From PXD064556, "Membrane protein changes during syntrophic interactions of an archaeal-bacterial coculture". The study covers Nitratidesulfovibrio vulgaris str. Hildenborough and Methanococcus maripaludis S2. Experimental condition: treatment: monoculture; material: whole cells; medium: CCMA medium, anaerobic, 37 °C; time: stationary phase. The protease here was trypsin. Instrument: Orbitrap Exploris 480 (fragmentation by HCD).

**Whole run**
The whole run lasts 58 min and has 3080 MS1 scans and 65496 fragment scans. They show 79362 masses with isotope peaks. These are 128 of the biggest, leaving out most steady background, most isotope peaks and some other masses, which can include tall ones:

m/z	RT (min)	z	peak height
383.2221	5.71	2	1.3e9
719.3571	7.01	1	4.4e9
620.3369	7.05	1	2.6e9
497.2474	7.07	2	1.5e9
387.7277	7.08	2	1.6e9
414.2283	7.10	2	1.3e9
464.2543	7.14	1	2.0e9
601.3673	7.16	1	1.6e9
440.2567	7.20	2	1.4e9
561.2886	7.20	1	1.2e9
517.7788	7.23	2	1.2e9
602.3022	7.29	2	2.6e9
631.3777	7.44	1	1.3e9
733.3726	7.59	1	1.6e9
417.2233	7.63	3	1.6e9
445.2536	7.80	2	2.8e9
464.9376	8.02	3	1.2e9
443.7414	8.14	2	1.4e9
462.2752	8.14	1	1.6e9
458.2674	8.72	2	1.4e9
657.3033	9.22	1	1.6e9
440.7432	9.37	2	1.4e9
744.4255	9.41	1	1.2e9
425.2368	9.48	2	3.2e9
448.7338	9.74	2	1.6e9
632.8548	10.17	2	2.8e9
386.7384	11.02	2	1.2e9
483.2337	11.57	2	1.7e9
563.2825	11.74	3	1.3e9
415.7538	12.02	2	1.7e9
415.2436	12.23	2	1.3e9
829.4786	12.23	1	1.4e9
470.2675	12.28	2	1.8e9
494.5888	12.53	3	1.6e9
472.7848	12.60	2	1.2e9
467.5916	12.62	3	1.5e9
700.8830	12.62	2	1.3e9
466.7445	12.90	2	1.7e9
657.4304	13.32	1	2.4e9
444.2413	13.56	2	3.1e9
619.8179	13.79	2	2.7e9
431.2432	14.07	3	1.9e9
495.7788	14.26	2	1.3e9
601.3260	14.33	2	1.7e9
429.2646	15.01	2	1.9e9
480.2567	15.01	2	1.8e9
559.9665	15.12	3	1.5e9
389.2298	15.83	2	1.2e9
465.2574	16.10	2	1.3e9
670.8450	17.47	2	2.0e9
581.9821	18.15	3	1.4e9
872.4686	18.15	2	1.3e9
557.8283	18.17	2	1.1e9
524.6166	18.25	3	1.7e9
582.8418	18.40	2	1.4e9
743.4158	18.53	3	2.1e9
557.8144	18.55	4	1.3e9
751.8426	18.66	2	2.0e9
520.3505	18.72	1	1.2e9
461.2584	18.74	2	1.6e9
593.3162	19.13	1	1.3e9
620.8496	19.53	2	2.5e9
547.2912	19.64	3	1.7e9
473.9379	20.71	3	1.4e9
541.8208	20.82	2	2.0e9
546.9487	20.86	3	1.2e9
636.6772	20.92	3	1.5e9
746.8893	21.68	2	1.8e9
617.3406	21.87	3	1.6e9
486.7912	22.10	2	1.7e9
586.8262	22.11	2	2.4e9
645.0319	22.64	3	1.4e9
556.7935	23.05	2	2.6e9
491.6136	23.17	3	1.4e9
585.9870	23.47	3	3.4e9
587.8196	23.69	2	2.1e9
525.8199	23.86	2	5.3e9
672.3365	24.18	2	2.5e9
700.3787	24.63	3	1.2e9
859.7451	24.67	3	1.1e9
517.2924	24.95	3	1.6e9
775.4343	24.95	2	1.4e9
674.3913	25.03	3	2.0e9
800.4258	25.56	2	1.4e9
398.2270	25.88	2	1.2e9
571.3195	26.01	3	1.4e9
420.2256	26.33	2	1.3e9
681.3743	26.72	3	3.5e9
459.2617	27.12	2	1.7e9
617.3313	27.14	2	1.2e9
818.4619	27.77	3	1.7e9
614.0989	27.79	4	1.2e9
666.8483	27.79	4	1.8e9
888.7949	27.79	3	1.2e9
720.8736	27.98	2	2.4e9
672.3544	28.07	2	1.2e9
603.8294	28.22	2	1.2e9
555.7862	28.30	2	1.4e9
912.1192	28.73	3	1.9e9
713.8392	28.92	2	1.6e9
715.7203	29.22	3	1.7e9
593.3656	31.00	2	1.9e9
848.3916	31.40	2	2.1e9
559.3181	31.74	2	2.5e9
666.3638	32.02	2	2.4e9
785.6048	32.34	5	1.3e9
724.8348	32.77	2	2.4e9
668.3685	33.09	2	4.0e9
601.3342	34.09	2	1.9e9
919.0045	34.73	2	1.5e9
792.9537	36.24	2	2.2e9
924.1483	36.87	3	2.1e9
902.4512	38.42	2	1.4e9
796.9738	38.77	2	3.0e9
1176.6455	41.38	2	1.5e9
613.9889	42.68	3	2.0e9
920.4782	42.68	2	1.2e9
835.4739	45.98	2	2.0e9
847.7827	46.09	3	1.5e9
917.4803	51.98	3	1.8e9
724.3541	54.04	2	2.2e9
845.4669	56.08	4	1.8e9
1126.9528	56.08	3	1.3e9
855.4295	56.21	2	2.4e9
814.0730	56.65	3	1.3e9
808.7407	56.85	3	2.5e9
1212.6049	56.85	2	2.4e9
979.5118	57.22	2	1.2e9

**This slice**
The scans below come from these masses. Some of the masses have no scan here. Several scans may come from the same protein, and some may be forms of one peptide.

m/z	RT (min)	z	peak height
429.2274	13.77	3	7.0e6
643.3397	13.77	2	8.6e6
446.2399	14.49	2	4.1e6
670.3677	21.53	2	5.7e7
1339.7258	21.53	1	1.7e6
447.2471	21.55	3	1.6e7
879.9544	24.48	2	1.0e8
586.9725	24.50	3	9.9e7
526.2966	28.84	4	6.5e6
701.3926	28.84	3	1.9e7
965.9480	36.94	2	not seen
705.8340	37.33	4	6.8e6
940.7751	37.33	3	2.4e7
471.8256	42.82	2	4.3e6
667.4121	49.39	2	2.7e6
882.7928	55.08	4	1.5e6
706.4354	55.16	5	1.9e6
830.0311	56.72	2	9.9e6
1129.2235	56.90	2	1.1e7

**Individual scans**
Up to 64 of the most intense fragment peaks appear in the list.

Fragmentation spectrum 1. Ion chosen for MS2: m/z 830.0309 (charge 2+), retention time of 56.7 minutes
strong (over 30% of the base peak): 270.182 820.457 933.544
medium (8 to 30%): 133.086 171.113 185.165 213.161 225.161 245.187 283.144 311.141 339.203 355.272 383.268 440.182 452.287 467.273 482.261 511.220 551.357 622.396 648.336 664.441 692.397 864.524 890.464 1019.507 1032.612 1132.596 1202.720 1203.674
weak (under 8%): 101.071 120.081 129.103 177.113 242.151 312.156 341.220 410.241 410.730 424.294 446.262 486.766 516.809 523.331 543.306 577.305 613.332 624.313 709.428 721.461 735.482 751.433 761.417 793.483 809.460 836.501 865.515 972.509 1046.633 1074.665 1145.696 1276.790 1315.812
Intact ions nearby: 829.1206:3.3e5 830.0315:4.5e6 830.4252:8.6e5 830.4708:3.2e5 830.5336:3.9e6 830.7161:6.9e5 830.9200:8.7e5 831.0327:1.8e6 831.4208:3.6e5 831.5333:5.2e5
ID: GLVIPVDVAPIQIVLI - confident
From: Proline--tRNA ligase (proS, Q6LZD3)
Assignments:
ion	m/z
y2	245.19
y12	1276.79
b2	171.11
b3	270.18
b4	383.27
b8	793.48
b9	864.52
b11	1074.67
b12	1202.72
b13	1315.81
a4	355.27
internal-PVD	312.16
internal-PIQ	339.20
internal-QIV	341.22
internal-APIQ	410.24
internal-PIQI	452.29
internal-PVDVA	482.26
internal-PIQIV	551.36
internal-PIQIVL	664.44
immonium Q	101.07

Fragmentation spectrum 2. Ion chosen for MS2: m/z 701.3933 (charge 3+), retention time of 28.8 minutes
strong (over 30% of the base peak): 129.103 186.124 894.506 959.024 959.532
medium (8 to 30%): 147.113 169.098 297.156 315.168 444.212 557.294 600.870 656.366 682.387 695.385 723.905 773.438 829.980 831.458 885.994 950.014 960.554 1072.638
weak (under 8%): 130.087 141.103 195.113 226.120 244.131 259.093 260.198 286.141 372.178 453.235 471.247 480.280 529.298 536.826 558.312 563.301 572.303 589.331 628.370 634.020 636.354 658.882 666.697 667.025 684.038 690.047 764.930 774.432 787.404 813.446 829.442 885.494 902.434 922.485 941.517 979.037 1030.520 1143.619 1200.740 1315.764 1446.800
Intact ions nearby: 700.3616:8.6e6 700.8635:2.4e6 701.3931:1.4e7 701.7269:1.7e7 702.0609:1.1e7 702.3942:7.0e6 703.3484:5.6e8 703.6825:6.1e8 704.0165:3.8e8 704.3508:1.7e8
ID: GKEEIVMDKIKELNNTLK - confident
From: Proline--tRNA ligase (proS, Q6LZD3)
Assignments:
ion	m/z
y1	147.11
y2	260.20
y5	589.33
y7	831.46
y8++	480.28
y9	1072.64
y9++	536.83
y10	1200.74
y10++	600.87
y11	1315.76
y12	1446.80
y12++	723.91
y13++	773.44
y14++	829.98
y15++	894.51
y16++	959.02
y17+++	682.39
b2	186.12
b3	315.17
b4	444.21
b5	557.29
b6	656.37
b7	787.40
b8	902.43
b9	1030.52
b10	1143.62
b10++	572.30
b11++	636.35
y1-H2O	129.10
y1-NH3	130.09
y7-H2O	813.45
y13-NH3++	764.93
y15-H2O++	885.49
y15-NH3++	885.99
y16-H2O++	950.01
b2-NH3	169.10
b3-H2O	297.16
b10-H2O++	563.30
a5	529.30
a6	628.37
parent-H2O+++	695.39
internal-DK	244.13
internal-EE	259.09
internal-EEI	372.18
internal-EEIV	471.25
y16++ iso1	959.53

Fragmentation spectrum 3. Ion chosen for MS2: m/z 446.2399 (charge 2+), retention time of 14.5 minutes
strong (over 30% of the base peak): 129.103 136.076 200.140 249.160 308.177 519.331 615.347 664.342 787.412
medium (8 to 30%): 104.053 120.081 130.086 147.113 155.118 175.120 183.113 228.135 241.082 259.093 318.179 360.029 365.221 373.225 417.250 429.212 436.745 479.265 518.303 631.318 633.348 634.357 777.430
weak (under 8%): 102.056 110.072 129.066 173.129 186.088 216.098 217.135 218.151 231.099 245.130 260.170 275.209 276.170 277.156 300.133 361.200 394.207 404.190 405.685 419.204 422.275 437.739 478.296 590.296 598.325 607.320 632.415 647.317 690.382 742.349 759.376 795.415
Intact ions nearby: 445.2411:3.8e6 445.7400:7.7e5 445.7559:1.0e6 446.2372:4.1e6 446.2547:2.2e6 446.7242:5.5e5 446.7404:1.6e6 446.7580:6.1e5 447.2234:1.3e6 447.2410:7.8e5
ID: NLGQNFAK - confident
From: Proline--tRNA ligase (proS, Q6LZD3)
Assignments:
ion	m/z
y1	147.11
y2	218.15
y3	365.22
y4	479.27
y5	607.32
y6	664.34
y7	777.43
b2	228.14
y1-H2O	129.10
y1-NH3	130.09
y5-NH3	590.30
y6-NH3	647.32
a2	200.14
internal-GQN	300.13
immonium F	120.08

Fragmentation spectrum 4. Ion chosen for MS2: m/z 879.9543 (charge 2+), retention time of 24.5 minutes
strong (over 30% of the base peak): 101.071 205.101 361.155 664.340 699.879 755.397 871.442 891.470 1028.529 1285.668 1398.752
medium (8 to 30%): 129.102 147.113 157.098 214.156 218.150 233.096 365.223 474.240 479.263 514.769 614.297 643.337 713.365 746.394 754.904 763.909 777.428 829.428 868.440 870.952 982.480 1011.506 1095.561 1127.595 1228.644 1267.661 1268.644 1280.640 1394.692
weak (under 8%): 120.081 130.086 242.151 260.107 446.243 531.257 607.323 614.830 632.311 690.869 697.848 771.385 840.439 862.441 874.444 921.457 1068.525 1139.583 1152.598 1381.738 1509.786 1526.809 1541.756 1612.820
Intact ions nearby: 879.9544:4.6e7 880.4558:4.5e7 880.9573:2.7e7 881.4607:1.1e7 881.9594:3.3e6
Against scan 3, this peptide measures about 867.43 Da heavier. The peaks in common include scan 3's y1, y2, y3, y4, y5, y6 and y7. Moved by the same mass: scan 3's b2 to 1095.56 (b10 here).
ID: TMQIGTVHNLGQNFAK - confident
From: Proline--tRNA ligase (proS, Q6LZD3)
Assignments:
ion	m/z
y1	147.11
y2	218.15
y3	365.22
y4	479.26
y5	607.32
y6	664.34
y7	777.43
y8	891.47
y8++	446.24
y9	1028.53
y9++	514.77
y10	1127.60
y11	1228.64
y11++	614.83
y12	1285.67
y12++	643.34
y13	1398.75
y13++	699.88
y14	1526.81
y14++	763.91
y15++	829.43
b2	233.10
b3	361.16
b4	474.24
b5	531.26
b6	632.31
b8	868.44
b9	982.48
b10	1095.56
b11	1152.60
b12	1280.64
b13	1394.69
b13++	697.85
b14	1541.76
b14++	771.39
y1-H2O	129.10
y1-NH3	130.09
y8-NH3	874.44
y9-NH3	1011.51
y12-H2O	1267.66
y12-NH3	1268.64
y13-NH3	1381.74
y13-H2O++	690.87
y14-NH3	1509.79
y14-H2O++	754.90
y14-NH3++	755.40
b6-H2O	614.30
b7-H2O	713.37
a2	205.10
a8	840.44
parent-H2O++	870.95
parent-NH3++	871.44
internal-QI-CO	214.16
internal-QI	242.15
internal-MQ	260.11
immonium Q	101.07
immonium F	120.08

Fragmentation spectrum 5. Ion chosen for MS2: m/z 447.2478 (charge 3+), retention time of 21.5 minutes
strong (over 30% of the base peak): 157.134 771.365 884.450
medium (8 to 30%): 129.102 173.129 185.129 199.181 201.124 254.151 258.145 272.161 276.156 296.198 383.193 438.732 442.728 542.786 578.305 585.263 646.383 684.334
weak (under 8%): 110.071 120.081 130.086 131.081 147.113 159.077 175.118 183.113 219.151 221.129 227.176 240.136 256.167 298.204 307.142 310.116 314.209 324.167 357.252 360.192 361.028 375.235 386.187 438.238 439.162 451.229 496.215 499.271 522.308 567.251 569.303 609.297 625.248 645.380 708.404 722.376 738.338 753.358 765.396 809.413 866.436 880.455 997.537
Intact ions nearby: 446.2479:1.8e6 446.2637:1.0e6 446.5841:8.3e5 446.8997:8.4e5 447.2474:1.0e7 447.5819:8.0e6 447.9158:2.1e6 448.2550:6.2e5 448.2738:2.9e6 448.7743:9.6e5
ID: AIASLISVHGDEK - confident
From: Proline--tRNA ligase (proS, Q6LZD3)
Assignments:
ion	m/z
y1	147.11
y2	276.16
y5	585.26
y6	684.33
y7	771.37
y7++	386.19
y8	884.45
y8++	442.73
y9	997.54
y9++	499.27
y10++	542.79
y11++	578.31
b2	185.13
b3	256.17
y1-H2O	129.10
y1-NH3	130.09
y2-H2O	258.15
y5-H2O	567.25
y7-H2O	753.36
y8-H2O	866.44
y11-H2O++	569.30
a2	157.13
internal-AS-CO	131.08
internal-AS	159.08
internal-SL-CO	173.13
internal-SL-H2O	183.11
internal-LI-CO	199.18
internal-SL	201.12
internal-LI	227.18
internal-IAS-H2O	254.15
internal-IAS	272.16
internal-SLI-H2O	296.20
internal-HGD	310.12
internal-SLI	314.21
internal-SVH	324.17
internal-HGDE	439.16
immonium H	110.07

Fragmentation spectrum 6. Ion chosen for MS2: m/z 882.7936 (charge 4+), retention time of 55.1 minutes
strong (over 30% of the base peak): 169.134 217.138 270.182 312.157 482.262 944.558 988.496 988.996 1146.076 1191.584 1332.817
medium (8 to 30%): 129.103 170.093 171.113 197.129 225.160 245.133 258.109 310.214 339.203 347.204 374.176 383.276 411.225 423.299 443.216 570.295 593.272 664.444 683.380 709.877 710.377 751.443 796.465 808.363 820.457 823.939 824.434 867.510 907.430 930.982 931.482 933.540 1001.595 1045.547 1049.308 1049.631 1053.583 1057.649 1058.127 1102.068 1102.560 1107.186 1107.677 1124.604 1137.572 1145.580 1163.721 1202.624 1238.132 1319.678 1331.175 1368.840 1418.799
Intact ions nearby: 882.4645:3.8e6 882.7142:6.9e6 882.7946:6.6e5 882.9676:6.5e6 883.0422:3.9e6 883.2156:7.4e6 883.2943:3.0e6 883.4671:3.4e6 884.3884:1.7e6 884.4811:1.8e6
ID: GLVIPVDVAPIQIVLIPLLFKGKEEIVMDKIK - probable
From: Proline--tRNA ligase (proS, Q6LZD3)
Assignments:
ion	m/z
y16++	944.56
y18++	1057.65
y19++	1107.19
y20++	1163.72
y23++	1332.82
y28+++	1049.31
b2	171.11
b3	270.18
y1-H2O	129.10
Looks chimeric with: LMEPVILAGEALSNIDVDIDVKGGGIVSQMDATR/4 at m/z 882.46, with b2 245.13, y3 347.20, b3 374.18, b5 570.30, y5 593.27, b6 683.38, b7 796.47, y7 808.36, b8 867.51, y8 907.43, b11 1124.60, y12 1191.58, y13 1319.68

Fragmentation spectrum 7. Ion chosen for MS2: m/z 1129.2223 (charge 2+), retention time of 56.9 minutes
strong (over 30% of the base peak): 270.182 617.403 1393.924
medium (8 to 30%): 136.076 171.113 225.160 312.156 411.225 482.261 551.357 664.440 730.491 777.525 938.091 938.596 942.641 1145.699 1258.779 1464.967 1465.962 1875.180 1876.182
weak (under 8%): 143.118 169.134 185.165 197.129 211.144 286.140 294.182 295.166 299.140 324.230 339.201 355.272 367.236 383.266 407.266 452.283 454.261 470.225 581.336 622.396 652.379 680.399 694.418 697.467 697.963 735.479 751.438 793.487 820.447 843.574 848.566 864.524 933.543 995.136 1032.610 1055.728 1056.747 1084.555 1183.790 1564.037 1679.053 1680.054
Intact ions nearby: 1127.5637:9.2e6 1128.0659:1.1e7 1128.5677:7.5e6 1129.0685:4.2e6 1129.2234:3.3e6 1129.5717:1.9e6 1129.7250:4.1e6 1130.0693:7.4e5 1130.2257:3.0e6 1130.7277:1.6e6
Relative to scan 1, this peptide measures about 598.38 Da heavier. Shared peaks include that scan's b2, b3, b4, b8 and b9. Moved by the same mass: that scan's y2 to 843.57 (y7 here), y12 to 1875.18 (y17 here).
ID: GLVIPVDVAPIQIVLIPLLFK - confident
From: Proline--tRNA ligase (proS, Q6LZD3)
Assignments:
ion	m/z
y2	294.18
y3	407.27
y5	617.40
y6	730.49
y7	843.57
y8	942.64
y9	1055.73
y10	1183.79
y12	1393.92
y12++	697.47
y13	1464.97
y14	1564.04
y15	1679.05
y17	1875.18
y17++	938.09
b2	171.11
b3	270.18
b4	383.27
b7	694.42
b8	793.49
b9	864.52
a2	143.12
a4	355.27
internal-PV-CO	169.13
internal-PV	197.13
internal-IP	211.14
internal-DVA	286.14
internal-PVD	312.16
internal-LIP	324.23
internal-PIQ	339.20
internal-PVDV	411.23
internal-PVDVA	482.26
internal-PIQIV	551.36
internal-PIQIVL	664.44
y12++ iso1	697.96
y17++ iso1	938.60
y13 iso1	1465.96
y15 iso1	1680.05
y17 iso1	1876.18

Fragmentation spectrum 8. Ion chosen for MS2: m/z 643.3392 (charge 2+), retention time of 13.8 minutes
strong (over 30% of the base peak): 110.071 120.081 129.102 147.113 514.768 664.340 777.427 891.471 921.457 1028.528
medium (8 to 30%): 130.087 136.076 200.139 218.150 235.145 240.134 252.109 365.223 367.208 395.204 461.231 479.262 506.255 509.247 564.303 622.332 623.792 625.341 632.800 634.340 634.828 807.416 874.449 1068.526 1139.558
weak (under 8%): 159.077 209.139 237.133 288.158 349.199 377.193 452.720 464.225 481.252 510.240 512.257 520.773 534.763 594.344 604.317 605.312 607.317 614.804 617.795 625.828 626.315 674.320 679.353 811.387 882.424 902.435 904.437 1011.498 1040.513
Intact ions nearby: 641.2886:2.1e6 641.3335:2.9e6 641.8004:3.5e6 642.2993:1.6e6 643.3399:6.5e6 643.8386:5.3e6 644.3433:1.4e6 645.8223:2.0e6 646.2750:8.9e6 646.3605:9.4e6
Compared with scan 3, the neutral mass is about 394.20 Da heavier. Recurring here: scan 3's y1, y2, y3, y4, y5, y6 and y7. Moved by the same mass: that scan's b2 to 622.33 (b6 here).
ID: GTVHNLGQNFAK - confident
From: Proline--tRNA ligase (proS, Q6LZD3)
Assignments:
ion	m/z
y1	147.11
y2	218.15
y3	365.22
y4	479.26
y5	607.32
y6	664.34
y7	777.43
y8	891.47
y9	1028.53
y9++	514.77
y10++	564.30
b2	159.08
b4	395.20
b5	509.25
b6	622.33
b7	679.35
b8	807.42
b9	921.46
b9++	461.23
b10	1068.53
b10++	534.76
b11	1139.56
y1-H2O	129.10
y1-NH3	130.09
y2-H2O	200.14
y8-NH3	874.45
y9-NH3	1011.50
y9-NH3++	506.26
b3-H2O	240.13
b4-H2O	377.19
b6-H2O	604.32
b9-NH3	904.44
b9-NH3++	452.72
a4	367.21
a5	481.25
parent-NH3++	634.83
internal-VH-CO	209.14
internal-VH	237.13
internal-HN	252.11
immonium H	110.07
immonium F	120.08

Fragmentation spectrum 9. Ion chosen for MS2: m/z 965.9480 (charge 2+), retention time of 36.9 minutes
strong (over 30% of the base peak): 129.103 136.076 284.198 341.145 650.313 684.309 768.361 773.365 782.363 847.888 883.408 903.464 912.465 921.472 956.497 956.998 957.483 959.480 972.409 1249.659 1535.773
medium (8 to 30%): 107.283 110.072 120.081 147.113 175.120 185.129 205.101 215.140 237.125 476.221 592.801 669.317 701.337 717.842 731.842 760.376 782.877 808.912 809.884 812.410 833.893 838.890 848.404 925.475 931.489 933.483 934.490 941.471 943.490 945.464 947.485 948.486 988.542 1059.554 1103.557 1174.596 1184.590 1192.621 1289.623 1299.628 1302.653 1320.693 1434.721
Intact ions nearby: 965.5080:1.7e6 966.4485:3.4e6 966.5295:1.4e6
ID: RPEWDKFPGADYTMAF - confident
From: Proline--tRNA ligase (proS, Q6LZD3)
Assignments:
ion	m/z
y2	237.13
y9	972.41
b5	684.31
b6	812.41
b7	959.48
b10	1184.59
b10++	592.80
b11	1299.63
b11++	650.31
b12++	731.84
b13++	782.36
b14++	847.89
b15++	883.41
b7-H2O	941.47
b13-H2O++	773.37
b14-H2O++	838.89
a7	931.49
internal-PGAD	341.15
immonium F	120.08
immonium Y	136.08

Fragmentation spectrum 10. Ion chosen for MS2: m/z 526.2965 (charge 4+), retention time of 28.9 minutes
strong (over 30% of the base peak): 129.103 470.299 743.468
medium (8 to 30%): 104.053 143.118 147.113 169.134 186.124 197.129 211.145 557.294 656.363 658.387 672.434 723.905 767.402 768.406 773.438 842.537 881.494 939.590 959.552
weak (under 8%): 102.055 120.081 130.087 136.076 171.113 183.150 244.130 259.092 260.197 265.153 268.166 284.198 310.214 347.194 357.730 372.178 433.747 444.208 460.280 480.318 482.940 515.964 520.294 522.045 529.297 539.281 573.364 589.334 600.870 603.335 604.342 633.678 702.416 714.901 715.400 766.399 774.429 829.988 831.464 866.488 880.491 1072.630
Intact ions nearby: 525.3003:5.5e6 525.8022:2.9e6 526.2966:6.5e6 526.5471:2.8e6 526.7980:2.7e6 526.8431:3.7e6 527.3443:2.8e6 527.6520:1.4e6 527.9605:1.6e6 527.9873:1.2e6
The same neutral mass as scan 2, in a different charge state and at about the same time. The peaks in common include scan 2's y2, y5, y7, y9, y10++, y12++, y13++ and y14++.
ID: GKEEIVMDKIKELNNTLK - confident
From: Proline--tRNA ligase (proS, Q6LZD3)
Assignments:
ion	m/z
y1	147.11
y2	260.20
y5	589.33
y6	702.42
y7	831.46
y8	959.55
y9	1072.63
y10++	600.87
y11++	658.39
y12++	723.91
y12+++	482.94
y13++	773.44
y13+++	515.96
y14++	829.99
b2	186.12
b4	444.21
b5	557.29
b6	656.36
y1-H2O	129.10
y1-NH3	130.09
y12-H2O++	714.90
y12-NH3++	715.40
b5-H2O	539.28
a5	529.30
parent-NH3++++	522.05
internal-EEI	372.18
immonium E	102.06
immonium M	104.05

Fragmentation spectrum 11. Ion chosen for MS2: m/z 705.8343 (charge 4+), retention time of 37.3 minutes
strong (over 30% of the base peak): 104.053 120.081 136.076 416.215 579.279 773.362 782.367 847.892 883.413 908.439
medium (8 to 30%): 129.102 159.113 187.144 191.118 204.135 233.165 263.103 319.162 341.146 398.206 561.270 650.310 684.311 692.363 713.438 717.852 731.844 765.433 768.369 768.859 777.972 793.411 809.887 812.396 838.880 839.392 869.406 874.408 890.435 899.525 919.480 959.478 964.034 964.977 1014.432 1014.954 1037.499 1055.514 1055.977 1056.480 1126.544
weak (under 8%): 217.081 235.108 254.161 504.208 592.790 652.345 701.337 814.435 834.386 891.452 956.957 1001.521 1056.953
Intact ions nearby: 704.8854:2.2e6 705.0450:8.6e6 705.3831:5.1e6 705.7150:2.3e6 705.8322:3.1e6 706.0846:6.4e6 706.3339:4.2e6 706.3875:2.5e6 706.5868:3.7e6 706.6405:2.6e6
Compared with scan 9, the neutral mass is about 889.43 Da heavier. The peaks in common include scan 9's b5, b7, b11++, b12++, b13++, b14++ and b15++. Moved by the same mass: that scan's y2 to 1126.54 (y10 here).
ID: RPEWDKFPGADYTMAFDTIYPDGK - confident
From: Proline--tRNA ligase (proS, Q6LZD3)
Assignments:
ion	m/z
y2	204.14
y3	319.16
y4	416.22
y5	579.28
y6	692.36
y7	793.41
y8	908.44
y9	1055.51
y10	1126.54
b2	254.16
b5	684.31
b7	959.48
b11++	650.31
b12++	731.84
b13++	782.37
b14++	847.89
b15++	883.41
y1-H2O	129.10
y4-H2O	398.21
y5-H2O	561.27
y8-H2O	890.44
y9-H2O	1037.50
b13-H2O++	773.36
b14-H2O++	838.88
b15-H2O++	874.41
b18-H2O++	1055.98
internal-DT	217.08
internal-FD-CO	235.11
internal-FD	263.10
internal-PGAD	341.15
internal-PGADY	504.21
immonium M	104.05
immonium F	120.08
immonium Y	136.08
b18-H2O++ iso1	1056.48

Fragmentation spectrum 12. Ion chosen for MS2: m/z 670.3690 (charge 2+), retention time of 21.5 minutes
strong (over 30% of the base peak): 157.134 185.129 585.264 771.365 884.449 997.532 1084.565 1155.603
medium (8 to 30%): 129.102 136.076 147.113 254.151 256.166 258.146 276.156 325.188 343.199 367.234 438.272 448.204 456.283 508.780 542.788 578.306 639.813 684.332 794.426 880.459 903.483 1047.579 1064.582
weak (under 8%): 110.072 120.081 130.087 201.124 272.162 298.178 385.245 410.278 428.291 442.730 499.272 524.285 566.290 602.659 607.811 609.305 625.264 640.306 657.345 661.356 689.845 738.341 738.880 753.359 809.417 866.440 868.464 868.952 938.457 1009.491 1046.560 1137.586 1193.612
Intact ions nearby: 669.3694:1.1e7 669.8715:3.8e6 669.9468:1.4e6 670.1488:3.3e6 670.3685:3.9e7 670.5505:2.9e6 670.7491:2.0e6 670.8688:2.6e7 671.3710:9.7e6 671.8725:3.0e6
The same neutral mass as scan 5, at another charge and at about the same time. The peaks in common include scan 5's y6, y7, y8, y8++, y9, y9++, y10++ and y11++.
ID: AIASLISVHGDEK - confident
From: Proline--tRNA ligase (proS, Q6LZD3)
Assignments:
ion	m/z
y1	147.11
y2	276.16
y4	448.20
y5	585.26
y6	684.33
y7	771.37
y8	884.45
y8++	442.73
y9	997.53
y9++	499.27
y10	1084.57
y10++	542.79
y11	1155.60
y11++	578.31
b2	185.13
b3	256.17
b4	343.20
b5	456.28
b11	1064.58
b12	1193.61
y1-H2O	129.10
y1-NH3	130.09
y2-H2O	258.15
y7-H2O	753.36
y8-H2O	866.44
y11-H2O	1137.59
b4-H2O	325.19
b5-H2O	438.27
b11-H2O	1046.56
a2	157.13
a5	428.29
parent-H2O++	661.36
internal-SL	201.12
internal-IAS-H2O	254.15
internal-IAS	272.16
internal-IASL	385.25
immonium H	110.07

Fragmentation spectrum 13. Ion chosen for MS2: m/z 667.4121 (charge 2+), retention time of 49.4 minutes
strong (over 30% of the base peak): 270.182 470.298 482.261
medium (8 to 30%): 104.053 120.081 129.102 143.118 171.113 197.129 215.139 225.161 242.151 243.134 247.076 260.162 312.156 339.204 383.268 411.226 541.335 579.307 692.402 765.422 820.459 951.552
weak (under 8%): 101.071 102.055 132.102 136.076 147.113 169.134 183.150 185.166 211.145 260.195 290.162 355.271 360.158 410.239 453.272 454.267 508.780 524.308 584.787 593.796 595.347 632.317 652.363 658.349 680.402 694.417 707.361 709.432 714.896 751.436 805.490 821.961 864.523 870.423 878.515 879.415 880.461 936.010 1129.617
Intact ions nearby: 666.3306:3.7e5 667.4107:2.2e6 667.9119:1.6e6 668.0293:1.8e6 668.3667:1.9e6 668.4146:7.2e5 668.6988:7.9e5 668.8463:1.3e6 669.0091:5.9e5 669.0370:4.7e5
Compared with scan 1, the neutral mass is about 325.24 Da lighter. The peaks in common include scan 1's b2, b3, b4 and b9. Shifted by that mass: that scan's y12 to 951.55 (y9 here).
ID: GLVIPVDVAPIQI - confident
From: Proline--tRNA ligase (proS, Q6LZD3)
Assignments:
ion	m/z
y1	132.10
y2	260.16
y4	470.30
y5	541.34
y9	951.55
b2	171.11
b3	270.18
b4	383.27
b7	694.42
b9	864.52
y2-H2O	242.15
y2-NH3	243.13
y4-NH3	453.27
y5-NH3	524.31
a2	143.12
a4	355.27
internal-PV-CO	169.13
internal-IP-CO	183.15
internal-PV	197.13
internal-IP	211.15
internal-PVD	312.16
internal-PIQ	339.20
internal-APIQ	410.24
internal-PVDV	411.23
internal-PVDVA	482.26
immonium Q	101.07

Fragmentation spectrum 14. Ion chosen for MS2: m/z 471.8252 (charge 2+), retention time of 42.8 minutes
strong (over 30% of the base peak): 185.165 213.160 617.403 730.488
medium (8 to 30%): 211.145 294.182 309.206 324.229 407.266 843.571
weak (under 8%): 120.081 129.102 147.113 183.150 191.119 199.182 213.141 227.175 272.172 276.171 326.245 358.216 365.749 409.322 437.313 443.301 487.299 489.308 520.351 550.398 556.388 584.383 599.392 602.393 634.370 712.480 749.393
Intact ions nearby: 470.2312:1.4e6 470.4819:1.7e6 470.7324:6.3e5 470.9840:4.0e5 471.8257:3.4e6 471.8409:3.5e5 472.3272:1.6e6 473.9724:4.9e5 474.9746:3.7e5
Relative to scan 7, this peptide measures about 1314.79 Da lighter. Shared peaks include that scan's y2, y3, y5, y6 and y7.
ID: VLIPLLFK - confident
From: Proline--tRNA ligase (proS, Q6LZD3)
Assignments:
ion	m/z
y1	147.11
y2	294.18
y3	407.27
y4	520.35
y5	617.40
y5++	309.21
y6	730.49
y6++	365.75
y7	843.57
b2	213.16
b3	326.25
y1-H2O	129.10
y2-H2O	276.17
a2	185.17
internal-IP-CO	183.15
internal-LI-CO	199.18
internal-IP	211.15
internal-LI	227.18
internal-LIP	324.23
internal-LIPL	437.31
immonium F	120.08

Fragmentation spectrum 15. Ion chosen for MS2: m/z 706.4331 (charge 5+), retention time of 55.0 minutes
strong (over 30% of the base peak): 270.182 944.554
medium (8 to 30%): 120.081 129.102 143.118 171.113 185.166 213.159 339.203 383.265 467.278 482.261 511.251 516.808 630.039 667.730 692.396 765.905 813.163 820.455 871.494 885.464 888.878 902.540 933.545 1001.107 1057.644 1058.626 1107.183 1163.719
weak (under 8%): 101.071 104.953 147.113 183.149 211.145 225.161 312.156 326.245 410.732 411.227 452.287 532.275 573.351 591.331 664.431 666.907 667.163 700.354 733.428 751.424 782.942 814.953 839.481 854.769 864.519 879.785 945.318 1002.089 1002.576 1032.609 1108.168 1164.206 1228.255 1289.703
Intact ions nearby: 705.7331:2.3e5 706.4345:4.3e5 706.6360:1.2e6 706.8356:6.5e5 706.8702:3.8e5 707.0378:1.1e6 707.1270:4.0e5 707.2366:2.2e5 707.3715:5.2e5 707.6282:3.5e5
The same neutral mass as scan 6, at another charge and at about the same time. Shared peaks include scan 6's b2, b3, y16++, y18++, y19++ and y20++.
ID: GLVIPVDVAPIQIVLIPLLFKGKEEIVMDKIK - probable
From: Proline--tRNA ligase (proS, Q6LZD3)
Assignments:
ion	m/z
y1	147.11
y6	733.43
y11	1289.70
y13++	782.94
y14++	839.48
y16++	944.55
y16+++	630.04
y17++	1001.11
y17+++	667.73
y18++	1057.64
y19++	1107.18
y20++	1163.72
y23+++	888.88
b2	171.11
b3	270.18
b4	383.27
b9	864.52
y1-H2O	129.10
a2	143.12
internal-IP-CO	183.15
internal-LV-CO	185.17
internal-IP	211.15
internal-LV	213.16
internal-PVD	312.16
internal-LVI	326.25
internal-PIQ	339.20
internal-PVDV	411.23
internal-PIQI	452.29
internal-PVDVA	482.26
immonium Q	101.07
immonium F	120.08

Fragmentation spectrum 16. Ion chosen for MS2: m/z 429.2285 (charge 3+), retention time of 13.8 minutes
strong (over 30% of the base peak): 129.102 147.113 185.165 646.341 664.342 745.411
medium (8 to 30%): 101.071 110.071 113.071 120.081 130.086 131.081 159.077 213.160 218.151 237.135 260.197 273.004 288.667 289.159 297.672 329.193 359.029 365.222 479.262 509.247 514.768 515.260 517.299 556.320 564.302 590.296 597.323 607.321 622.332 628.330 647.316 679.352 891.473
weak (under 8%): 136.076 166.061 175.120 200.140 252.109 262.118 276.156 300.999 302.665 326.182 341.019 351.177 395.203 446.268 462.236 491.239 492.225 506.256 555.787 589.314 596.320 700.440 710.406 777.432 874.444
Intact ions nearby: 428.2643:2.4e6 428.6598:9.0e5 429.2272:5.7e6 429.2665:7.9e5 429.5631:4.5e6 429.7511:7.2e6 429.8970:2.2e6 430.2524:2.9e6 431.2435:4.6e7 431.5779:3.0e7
Same neutral mass as scan 8, in a different charge state and at about the same time. Recurring here: scan 8's y3, y4, y5, y6, y7, y8, y9++ and y10++.
ID: GTVHNLGQNFAK - confident
From: Proline--tRNA ligase (proS, Q6LZD3)
Assignments:
ion	m/z
y1	147.11
y2	218.15
y3	365.22
y4	479.26
y5	607.32
y6	664.34
y7	777.43
y8	891.47
y9++	514.77
y10++	564.30
b2	159.08
b4	395.20
b5	509.25
b6	622.33
b7	679.35
y1-H2O	129.10
y1-NH3	130.09
y2-H2O	200.14
y4-NH3	462.24
y5-NH3	590.30
y6-NH3	647.32
y8-NH3	874.44
y9-NH3++	506.26
y10-NH3++	555.79
b5-H2O	491.24
b5-NH3	492.23
b6-H2O++	302.67
a2	131.08
internal-VHN	351.18
immonium Q	101.07
immonium H	110.07
immonium F	120.08

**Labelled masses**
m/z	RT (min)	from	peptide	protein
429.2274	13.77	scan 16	GTVHNLGQNFAK	proS
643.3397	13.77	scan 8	GTVHNLGQNFAK	proS
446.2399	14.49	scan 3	NLGQNFAK	proS
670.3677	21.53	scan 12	AIASLISVHGDEK	proS
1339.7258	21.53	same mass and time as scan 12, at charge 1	AIASLISVHGDEK	proS
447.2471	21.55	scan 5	AIASLISVHGDEK	proS
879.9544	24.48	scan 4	TMQIGTVHNLGQNFAK	proS
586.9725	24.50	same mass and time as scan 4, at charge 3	TMQIGTVHNLGQNFAK	proS
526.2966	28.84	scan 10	GKEEIVMDKIKELNNTLK	proS
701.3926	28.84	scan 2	GKEEIVMDKIKELNNTLK	proS
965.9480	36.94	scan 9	RPEWDKFPGADYTMAF	proS
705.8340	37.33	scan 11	RPEWDKFPGADYTMAFDTIYPDGK	proS
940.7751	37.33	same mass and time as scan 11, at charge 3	RPEWDKFPGADYTMAFDTIYPDGK	proS
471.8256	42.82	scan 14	VLIPLLFK	proS
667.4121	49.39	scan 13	GLVIPVDVAPIQI	proS
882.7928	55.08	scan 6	GLVIPVDVAPIQIVLIPLLFKGKEEIVMDKIK	proS
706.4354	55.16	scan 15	GLVIPVDVAPIQIVLIPLLFKGKEEIVMDKIK	proS
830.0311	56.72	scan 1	GLVIPVDVAPIQIVLI	proS
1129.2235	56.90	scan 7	GLVIPVDVAPIQIVLIPLLFK	proS

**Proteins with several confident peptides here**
- Scans 1, 2, 3, 4, 5, 6, 7, 8, 9, 10, 11, 12, 13, 14, 15 and 16: 12 peptides of Proline--tRNA ligase (proS, Q6LZD3). These scans cover residues 190-229 and 256-307 of its 460 residues.